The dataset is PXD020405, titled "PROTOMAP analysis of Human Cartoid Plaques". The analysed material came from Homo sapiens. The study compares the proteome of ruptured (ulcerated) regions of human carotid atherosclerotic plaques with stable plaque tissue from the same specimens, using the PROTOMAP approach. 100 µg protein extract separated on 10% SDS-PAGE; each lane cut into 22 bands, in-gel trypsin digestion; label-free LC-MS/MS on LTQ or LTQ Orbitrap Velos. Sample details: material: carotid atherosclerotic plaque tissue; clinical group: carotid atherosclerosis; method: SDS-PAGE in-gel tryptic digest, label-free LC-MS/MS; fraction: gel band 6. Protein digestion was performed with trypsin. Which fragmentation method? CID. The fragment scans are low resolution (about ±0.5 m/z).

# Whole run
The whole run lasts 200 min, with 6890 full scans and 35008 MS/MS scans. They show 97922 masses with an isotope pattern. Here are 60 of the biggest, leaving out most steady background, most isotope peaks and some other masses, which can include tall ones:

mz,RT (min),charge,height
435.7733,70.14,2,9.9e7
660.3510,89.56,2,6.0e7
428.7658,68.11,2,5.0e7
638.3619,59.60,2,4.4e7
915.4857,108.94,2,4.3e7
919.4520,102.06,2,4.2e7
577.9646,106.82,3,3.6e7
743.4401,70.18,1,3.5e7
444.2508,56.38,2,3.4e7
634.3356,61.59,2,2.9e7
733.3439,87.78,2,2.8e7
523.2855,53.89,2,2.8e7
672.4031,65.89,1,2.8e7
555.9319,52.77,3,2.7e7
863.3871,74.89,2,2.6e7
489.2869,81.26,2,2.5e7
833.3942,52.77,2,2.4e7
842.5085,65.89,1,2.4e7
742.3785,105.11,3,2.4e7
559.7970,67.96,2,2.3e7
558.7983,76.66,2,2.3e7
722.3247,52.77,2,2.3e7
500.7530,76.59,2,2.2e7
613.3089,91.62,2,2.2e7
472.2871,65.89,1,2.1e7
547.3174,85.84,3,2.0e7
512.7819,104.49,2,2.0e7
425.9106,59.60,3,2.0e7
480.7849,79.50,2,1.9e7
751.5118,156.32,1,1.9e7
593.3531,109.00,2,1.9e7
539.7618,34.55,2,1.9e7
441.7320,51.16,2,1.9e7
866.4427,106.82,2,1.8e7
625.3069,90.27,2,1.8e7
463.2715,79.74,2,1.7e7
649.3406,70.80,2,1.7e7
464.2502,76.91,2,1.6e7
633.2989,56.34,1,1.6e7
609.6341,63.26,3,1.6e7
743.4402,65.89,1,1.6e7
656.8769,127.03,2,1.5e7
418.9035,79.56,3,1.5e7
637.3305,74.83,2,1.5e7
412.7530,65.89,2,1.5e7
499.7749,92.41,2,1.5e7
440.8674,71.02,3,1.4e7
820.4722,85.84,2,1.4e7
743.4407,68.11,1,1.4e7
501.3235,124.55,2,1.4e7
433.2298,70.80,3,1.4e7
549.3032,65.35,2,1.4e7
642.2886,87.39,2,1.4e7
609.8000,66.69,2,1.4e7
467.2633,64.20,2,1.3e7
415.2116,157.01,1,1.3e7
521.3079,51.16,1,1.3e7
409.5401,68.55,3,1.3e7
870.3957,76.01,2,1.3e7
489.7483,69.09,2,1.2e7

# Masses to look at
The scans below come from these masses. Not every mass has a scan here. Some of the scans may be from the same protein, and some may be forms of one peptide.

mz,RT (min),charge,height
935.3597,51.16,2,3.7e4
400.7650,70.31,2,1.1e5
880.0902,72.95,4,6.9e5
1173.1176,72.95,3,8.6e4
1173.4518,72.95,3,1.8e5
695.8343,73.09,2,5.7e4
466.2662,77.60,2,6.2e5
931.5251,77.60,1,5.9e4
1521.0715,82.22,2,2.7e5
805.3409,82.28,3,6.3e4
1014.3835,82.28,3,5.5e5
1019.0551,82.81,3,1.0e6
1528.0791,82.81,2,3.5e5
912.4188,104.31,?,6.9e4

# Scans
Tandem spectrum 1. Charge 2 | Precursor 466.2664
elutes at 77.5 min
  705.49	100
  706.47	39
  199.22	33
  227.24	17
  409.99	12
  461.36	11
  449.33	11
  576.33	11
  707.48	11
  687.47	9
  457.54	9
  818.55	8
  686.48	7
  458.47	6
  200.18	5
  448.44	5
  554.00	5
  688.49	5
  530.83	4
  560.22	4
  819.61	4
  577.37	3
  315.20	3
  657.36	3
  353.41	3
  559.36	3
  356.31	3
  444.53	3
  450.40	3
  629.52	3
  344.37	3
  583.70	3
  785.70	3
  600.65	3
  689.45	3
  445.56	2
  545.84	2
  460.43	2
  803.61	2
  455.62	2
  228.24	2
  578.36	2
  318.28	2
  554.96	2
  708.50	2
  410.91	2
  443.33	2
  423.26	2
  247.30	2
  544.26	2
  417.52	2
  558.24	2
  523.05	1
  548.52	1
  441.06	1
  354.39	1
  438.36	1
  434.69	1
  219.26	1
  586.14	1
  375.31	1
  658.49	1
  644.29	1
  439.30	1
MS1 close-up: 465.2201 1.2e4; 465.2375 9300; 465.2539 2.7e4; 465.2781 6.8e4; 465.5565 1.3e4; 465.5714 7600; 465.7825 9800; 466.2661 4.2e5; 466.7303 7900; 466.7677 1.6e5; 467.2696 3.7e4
Labelled peaks: 199.22 [a2], 227.24 [b2], 356.31 [b3], 409.99 [y6²⁺], 457.54 [precursor-H2O²⁺], 461.36 [y3], 559.36 [y4-NH3], 576.33 [y4], 577.37 [y4 13C], 657.36 [b5], 658.49 [b5 13C], 687.47 [y5-H2O], 705.49 [y5], 706.47 [y5 13C], 818.55 [y6], 819.61 [y6 13C]
Proposed peptide: LIEDWKK [99%]
Protein: Glucosidase 2 subunit beta (PRKCSH, P14314)

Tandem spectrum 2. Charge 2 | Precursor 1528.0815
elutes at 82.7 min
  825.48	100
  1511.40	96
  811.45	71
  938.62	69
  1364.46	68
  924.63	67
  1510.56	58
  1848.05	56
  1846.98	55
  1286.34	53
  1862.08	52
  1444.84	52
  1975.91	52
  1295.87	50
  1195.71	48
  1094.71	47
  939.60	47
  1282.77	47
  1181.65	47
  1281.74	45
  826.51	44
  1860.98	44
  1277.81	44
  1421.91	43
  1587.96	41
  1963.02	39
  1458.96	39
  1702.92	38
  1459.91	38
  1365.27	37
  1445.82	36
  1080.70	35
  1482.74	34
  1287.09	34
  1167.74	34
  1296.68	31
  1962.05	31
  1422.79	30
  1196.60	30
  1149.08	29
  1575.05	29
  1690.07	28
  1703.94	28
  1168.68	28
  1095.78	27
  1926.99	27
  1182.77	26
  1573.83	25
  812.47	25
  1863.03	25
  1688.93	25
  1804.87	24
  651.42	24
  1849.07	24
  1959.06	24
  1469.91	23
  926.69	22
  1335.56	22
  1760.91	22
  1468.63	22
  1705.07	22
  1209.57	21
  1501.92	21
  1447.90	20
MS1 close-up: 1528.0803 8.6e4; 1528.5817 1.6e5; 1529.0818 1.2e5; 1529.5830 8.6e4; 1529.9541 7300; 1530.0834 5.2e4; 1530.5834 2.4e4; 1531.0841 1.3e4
Labelled peaks: no ion series assigned
Proposed peptide: none found

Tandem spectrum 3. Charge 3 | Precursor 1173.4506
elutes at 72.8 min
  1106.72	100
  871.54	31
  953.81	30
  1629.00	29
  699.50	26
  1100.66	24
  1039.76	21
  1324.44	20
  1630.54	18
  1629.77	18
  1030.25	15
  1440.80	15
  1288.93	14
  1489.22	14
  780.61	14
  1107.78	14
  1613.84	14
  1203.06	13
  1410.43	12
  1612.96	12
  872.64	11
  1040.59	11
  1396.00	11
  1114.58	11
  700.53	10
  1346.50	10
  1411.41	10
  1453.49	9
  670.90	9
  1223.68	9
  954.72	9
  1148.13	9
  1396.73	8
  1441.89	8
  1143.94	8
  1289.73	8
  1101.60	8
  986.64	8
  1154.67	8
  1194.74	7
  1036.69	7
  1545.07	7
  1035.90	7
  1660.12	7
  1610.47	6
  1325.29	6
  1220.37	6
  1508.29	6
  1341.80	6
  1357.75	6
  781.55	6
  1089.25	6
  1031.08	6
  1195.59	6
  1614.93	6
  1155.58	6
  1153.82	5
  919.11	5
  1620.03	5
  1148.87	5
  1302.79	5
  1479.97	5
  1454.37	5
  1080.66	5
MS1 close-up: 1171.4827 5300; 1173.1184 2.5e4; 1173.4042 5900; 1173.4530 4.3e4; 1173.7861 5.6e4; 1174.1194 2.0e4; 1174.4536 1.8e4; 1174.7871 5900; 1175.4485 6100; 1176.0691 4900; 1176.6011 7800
Labelled peaks: 699.50 [y6], 700.53 [y6 13C], 871.54 [y8], 872.64 [y8 13C], 953.81 [y17²⁺], 986.64 [y9], 1106.72 [y30³⁺], 1114.58 [y10], 1203.06 [b22²⁺], 1288.93 [y23²⁺], 1341.80 [b12], 1346.50 [y24²⁺], 1396.00 [y25²⁺], 1440.80 [b13], 1441.89 [b13 13C], 1453.49 [y26²⁺], 1489.22 [y27²⁺]
Proposed peptide: SNPDQADVDHDFVGDAC(+57.02)DSDQ(+0.98)DQDGDGHQDSR [65%] or SNPDQADVDHDFVGDAC(+57.02)DSDQDQ(+0.98)DGDGHQDSR [10%] or something else [25%]
Protein: Cartilage oligomeric matrix protein (COMP, P49747), if the peptide is right

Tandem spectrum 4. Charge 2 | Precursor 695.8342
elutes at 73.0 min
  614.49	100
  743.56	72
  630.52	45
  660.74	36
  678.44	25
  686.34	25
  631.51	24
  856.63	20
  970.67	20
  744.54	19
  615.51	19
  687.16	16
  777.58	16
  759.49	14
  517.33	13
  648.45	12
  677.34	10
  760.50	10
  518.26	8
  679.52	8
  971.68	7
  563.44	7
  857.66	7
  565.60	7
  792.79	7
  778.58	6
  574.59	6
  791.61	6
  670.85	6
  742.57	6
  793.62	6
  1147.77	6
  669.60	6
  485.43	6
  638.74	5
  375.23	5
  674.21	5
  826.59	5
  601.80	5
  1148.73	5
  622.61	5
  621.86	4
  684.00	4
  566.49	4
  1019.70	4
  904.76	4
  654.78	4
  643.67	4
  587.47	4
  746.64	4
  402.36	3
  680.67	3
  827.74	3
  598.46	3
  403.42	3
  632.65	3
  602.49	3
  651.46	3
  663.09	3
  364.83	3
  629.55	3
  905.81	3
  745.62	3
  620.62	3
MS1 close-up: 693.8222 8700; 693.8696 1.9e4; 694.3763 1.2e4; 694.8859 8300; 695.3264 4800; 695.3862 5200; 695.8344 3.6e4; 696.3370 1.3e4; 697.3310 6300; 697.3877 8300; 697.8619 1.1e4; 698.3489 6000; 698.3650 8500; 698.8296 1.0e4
Labelled peaks: no ion series assigned
Proposed peptide: no confident match

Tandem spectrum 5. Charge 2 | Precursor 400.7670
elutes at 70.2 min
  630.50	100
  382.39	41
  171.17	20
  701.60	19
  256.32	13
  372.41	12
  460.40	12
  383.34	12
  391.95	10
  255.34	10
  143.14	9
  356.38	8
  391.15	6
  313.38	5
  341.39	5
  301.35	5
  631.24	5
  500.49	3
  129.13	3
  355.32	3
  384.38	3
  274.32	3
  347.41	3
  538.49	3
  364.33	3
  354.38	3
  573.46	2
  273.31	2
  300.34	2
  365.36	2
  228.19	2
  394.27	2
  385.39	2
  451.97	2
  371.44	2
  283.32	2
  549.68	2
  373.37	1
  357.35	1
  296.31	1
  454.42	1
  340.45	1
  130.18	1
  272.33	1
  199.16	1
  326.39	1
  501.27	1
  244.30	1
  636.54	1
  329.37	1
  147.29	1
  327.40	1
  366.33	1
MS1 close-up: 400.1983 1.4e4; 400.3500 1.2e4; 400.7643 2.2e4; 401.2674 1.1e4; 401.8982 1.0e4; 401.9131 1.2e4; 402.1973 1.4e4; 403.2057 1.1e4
Labelled peaks: 129.13 [y1-H2O], 143.14 [a2], 171.17 [b2], 313.38 [a4], 341.39 [b4], 347.41 [y3], 391.95 [precursor-H2O²⁺], 460.40 [y4], 573.46 [y5], 630.50 [y6], 701.60 [y7]
Proposed peptide: VAGILTVK [90%]
Protein: Aconitate hydratase, mitochondrial (ACO2, Q99798)

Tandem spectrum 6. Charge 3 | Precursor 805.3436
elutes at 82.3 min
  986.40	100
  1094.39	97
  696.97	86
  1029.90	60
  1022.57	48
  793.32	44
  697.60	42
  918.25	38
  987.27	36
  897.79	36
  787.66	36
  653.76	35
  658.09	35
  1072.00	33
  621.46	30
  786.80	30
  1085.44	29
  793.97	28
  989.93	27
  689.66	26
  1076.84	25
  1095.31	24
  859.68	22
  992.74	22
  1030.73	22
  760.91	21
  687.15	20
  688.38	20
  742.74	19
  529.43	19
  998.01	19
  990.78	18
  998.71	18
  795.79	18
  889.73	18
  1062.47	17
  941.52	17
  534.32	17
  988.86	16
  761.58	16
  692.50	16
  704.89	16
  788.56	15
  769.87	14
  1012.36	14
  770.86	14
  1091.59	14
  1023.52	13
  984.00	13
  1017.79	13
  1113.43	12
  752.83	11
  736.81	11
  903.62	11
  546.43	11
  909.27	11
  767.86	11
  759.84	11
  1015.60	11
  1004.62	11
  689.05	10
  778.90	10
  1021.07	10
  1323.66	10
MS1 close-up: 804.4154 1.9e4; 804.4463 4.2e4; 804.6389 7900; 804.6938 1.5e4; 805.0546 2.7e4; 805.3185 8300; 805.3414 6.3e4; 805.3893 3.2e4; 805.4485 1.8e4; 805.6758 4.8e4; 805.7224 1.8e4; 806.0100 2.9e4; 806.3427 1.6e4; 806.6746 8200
Labelled peaks: 534.32 [y4], 546.43 [y10²⁺], 621.46 [y5], 692.50 [y6], 696.97 [y13²⁺], 760.91 [y14²⁺], 889.73 [y16²⁺], 897.79 [b17²⁺], 918.25 [y17²⁺], 992.74 [y9], 998.01 [y18²⁺], 1022.57 [b9], 1023.52 [b9 13C], 1091.59 [y10], 1323.66 [b12]
Proposed peptide: GSFQC(+57.02)GPC(+57.02)QPGFVGDQASGC(+57.02)QR(+14.02) [40%] or something else [60%]
Protein: Cartilage oligomeric matrix protein (COMP, P49747), if the peptide is right

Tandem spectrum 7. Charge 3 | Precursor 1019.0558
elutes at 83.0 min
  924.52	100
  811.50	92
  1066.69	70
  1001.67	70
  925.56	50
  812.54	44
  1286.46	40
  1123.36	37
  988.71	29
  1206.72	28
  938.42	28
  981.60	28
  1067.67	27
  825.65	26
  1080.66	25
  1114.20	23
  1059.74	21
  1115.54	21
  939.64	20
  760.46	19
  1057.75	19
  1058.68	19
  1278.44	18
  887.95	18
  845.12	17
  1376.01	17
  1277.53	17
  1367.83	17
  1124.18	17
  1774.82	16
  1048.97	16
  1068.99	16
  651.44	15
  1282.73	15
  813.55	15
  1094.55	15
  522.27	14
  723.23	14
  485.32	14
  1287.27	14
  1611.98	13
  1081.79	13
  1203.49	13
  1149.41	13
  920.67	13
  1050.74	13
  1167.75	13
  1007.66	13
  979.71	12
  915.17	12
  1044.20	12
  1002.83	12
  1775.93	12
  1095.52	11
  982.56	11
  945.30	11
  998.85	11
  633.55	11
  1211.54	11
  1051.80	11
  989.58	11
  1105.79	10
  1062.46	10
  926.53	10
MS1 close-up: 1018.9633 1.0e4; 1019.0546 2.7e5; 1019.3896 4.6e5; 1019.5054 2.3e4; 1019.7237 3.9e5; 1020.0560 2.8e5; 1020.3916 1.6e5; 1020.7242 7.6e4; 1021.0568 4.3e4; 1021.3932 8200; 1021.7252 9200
Labelled peaks: no ion series assigned
Proposed peptide: no peptide assigned

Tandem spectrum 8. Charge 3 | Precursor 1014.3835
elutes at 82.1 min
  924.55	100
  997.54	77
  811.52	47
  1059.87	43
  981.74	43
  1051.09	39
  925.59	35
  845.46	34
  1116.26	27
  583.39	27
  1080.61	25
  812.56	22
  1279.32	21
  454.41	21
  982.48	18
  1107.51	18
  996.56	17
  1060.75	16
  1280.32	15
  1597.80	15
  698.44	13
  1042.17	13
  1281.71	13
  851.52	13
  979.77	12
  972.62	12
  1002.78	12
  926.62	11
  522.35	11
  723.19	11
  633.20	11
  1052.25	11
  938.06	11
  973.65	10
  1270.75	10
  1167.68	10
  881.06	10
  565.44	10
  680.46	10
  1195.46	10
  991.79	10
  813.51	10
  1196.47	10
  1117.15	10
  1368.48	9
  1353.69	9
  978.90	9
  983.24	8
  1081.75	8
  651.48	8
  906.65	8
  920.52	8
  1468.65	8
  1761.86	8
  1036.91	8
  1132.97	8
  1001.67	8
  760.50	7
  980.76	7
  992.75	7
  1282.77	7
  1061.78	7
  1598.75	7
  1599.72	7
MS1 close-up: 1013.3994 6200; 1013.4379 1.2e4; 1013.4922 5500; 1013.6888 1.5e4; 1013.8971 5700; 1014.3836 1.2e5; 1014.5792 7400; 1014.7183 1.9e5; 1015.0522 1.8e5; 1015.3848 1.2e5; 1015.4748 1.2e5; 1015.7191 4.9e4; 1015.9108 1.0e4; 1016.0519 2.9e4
Labelled peaks: 522.35 [y4], 651.48 [y5], 723.19 [y12²⁺], 760.50 [b7], 811.52 [y6], 812.56 [y6 13C], 881.06 [b15²⁺], 920.52 [b8], 924.55 [y7], 925.59 [y7 13C], 938.06 [b16²⁺], 972.62 [b17-H2O²⁺ or y17-H2O²⁺], 981.74 [y17²⁺ or b17²⁺], 1059.87 [b19²⁺], 1080.61 [y9], 1081.75 [y9 13C], 1116.26 [b20²⁺], 1167.68 [y10], 1195.46 [b10], 1279.32 [y21²⁺], 1281.71 [y11], 1282.77 [y11 13C], 1353.69 [b12], 1368.48 [b24²⁺], 1468.65 [b13], 1597.80 [b14], 1598.75 [b14 13C]
Proposed peptide: VNDGVC(+57.02)DC(+57.02)C(+57.02)DGTDEYNSGVIC(+57.02)ENTC(+57.02)K [99%]
Protein: Glucosidase 2 subunit beta (PRKCSH, P14314)

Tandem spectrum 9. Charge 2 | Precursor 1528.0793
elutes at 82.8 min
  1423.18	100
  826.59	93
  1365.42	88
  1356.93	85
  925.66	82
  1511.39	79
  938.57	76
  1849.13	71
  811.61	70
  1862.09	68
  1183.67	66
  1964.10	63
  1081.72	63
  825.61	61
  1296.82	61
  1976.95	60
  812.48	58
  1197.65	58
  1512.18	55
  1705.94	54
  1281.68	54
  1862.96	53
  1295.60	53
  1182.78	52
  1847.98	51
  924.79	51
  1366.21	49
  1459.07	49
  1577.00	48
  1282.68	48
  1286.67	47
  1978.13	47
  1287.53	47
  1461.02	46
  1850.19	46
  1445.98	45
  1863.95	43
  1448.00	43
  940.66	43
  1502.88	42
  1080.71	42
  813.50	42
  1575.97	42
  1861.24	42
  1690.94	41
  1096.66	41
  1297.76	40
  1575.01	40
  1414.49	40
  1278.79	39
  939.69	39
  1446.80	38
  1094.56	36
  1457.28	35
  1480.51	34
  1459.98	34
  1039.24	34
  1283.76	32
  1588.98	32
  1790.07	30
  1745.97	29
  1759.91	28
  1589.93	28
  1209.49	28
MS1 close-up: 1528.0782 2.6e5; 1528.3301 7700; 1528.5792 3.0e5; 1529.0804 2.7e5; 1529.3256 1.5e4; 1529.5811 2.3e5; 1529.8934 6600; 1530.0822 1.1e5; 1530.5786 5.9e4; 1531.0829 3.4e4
Labelled peaks: 1080.71 [y9], 1094.56 [b9], 1209.49 [b10], 1281.68 [y11], 1282.68 [y11 13C], 1790.07 [y15]
Proposed peptide: VNDGVC(+57.02)DC(+57.02)C(+71.04)DGTDEYNSGVIC(+57.02)ENTC(+57.02)K [35%] or something else [65%]
Protein: Glucosidase 2 subunit beta (PRKCSH, P14314), if the peptide is right

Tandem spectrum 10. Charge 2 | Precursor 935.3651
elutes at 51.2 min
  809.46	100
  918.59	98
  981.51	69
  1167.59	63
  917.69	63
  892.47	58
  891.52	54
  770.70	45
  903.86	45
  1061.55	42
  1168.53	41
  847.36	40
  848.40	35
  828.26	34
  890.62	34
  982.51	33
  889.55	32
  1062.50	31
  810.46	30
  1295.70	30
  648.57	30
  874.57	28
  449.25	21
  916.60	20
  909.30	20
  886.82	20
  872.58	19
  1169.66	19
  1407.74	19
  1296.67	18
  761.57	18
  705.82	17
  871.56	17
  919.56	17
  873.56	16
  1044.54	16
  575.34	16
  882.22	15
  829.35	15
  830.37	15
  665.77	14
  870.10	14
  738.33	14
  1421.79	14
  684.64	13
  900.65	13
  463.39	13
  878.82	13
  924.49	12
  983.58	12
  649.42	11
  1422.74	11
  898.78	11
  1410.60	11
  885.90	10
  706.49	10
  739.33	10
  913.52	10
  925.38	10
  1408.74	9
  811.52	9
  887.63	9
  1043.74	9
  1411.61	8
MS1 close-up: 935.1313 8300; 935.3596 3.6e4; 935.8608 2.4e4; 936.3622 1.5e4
Labelled peaks: 449.25 [y3], 575.34 [b5], 648.57 [y10²⁺], 738.33 [y5], 770.70 [y12²⁺], 809.46 [y6], 810.46 [y6 13C], 828.26 [y13²⁺], 871.56 [b7-H2O], 872.58 [b7-NH3], 889.55 [b7], 924.49 [y7], 981.51 [y8], 982.51 [y8 13C], 1044.54 [b9-NH3], 1061.55 [b9], 1062.50 [b9 13C], 1167.59 [y9], 1168.53 [y9 13C], 1295.70 [y10], 1296.67 [y10 13C], 1410.60 [y11], 1411.61 [y11 13C], 1421.79 [b12], 1422.74 [b12 13C]
Proposed peptide: NTDEDKWGDAC(+71.04)DNC(+57.02)R [75%] or something else [25%]
Protein: Cartilage oligomeric matrix protein (COMP, P49747), if the peptide is right

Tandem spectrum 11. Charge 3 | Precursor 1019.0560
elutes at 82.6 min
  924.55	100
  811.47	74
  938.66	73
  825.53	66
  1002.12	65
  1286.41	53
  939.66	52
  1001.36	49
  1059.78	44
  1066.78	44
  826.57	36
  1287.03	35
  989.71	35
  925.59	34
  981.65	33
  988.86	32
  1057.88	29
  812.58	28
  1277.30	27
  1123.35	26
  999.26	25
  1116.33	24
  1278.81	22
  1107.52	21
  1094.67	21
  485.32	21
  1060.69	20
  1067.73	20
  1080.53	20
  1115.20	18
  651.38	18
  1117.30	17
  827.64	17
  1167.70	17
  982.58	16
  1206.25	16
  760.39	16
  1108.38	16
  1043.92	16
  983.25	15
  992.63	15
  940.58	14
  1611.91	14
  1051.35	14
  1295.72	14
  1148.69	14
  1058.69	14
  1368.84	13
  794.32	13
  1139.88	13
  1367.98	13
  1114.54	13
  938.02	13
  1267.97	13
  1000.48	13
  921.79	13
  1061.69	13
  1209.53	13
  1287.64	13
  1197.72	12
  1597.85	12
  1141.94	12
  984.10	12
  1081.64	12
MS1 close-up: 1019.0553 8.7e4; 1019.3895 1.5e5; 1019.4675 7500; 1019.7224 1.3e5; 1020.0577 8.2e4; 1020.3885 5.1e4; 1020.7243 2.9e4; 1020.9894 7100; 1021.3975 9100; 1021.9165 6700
Labelled peaks: 485.32 [b5], 651.38 [y5], 760.39 [b7], 825.53 [y6], 826.57 [y6 13C], 938.02 [b16²⁺], 938.66 [y7], 939.66 [y7 13C], 981.65 [b17²⁺], 988.86 [y17²⁺], 1059.78 [b19²⁺], 1080.53 [b9], 1081.64 [b9 13C], 1094.67 [y9], 1116.33 [b20²⁺], 1148.69 [y19²⁺], 1206.25 [y20²⁺], 1277.30 [y21-H2O²⁺], 1286.41 [y21²⁺], 1295.72 [y11], 1597.85 [b14]
Proposed peptide: VNDGVC(+57.02)DC(+57.02)C(+57.02)DGTDEYNSGVIC(+71.04)ENTC(+57.02)K [40%] or something else [60%]
Protein: Glucosidase 2 subunit beta (PRKCSH, P14314), if the peptide is right

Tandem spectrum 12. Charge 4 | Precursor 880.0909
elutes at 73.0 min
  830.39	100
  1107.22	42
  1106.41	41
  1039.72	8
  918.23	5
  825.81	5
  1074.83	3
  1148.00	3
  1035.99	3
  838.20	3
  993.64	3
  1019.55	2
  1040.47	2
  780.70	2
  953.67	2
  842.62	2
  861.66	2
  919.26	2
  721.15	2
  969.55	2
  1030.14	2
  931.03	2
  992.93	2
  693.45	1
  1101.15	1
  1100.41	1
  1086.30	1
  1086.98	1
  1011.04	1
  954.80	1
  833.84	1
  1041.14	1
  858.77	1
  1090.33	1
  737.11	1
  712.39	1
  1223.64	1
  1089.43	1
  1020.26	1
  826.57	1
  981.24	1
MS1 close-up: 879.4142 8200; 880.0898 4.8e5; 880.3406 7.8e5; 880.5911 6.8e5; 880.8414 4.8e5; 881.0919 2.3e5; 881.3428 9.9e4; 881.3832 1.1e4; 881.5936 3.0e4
Labelled peaks: 842.62 [b16²⁺], 918.23 [y16²⁺], 953.67 [y17²⁺], 1039.72 [y19²⁺], 1106.41 [y30³⁺]
Proposed peptide: SNPDQADVDHDFVGDAC(+57.02)DSDQDQDGDGHQDSR [90%]
Protein: Cartilage oligomeric matrix protein (COMP, P49747)

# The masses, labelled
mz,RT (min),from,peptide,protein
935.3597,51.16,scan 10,NTDEDKWGDAC(+71.04)DNC(+57.02)R (uncertain),"COMP, if the peptide is right"
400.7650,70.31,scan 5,VAGILTVK,ACO2
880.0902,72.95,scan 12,SNPDQADVDHDFVGDAC(+57.02)DSDQDQDGDGHQDSR,COMP
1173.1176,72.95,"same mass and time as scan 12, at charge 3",SNPDQADVDHDFVGDAC(+57.02)DSDQDQDGDGHQDSR,COMP
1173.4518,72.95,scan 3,SNPDQADVDHDFVGDAC(+57.02)DSDQ(+0.98)DQDGDGHQDSR (uncertain),"COMP, if the peptide is right"
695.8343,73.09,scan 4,not assigned,-
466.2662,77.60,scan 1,LIEDWKK,PRKCSH
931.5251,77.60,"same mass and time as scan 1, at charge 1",LIEDWKK,PRKCSH
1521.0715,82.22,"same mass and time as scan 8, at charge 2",VNDGVC(+57.02)DC(+57.02)C(+57.02)DGTDEYNSGVIC(+57.02)ENTC(+57.02)K,PRKCSH
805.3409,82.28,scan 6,GSFQC(+57.02)GPC(+57.02)QPGFVGDQASGC(+57.02)QR(+14.02) (only a guess),"COMP, if the peptide is right"
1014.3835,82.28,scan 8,VNDGVC(+57.02)DC(+57.02)C(+57.02)DGTDEYNSGVIC(+57.02)ENTC(+57.02)K,PRKCSH
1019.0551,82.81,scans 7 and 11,VNDGVC(+57.02)DC(+57.02)C(+57.02)DGTDEYNSGVIC(+71.04)ENTC(+57.02)K (only a guess),"PRKCSH, if the peptide is right"
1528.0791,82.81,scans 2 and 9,VNDGVC(+57.02)DC(+57.02)C(+71.04)DGTDEYNSGVIC(+57.02)ENTC(+57.02)K (only a guess),"PRKCSH, if the peptide is right"
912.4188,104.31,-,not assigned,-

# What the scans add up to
- Scans 1 and 8: 2 peptides of Glucosidase 2 subunit beta (PRKCSH, P14314). These scans cover residues 92-117 and 144-150 of its 528 residues. Scans 9 and 11 may belong here too.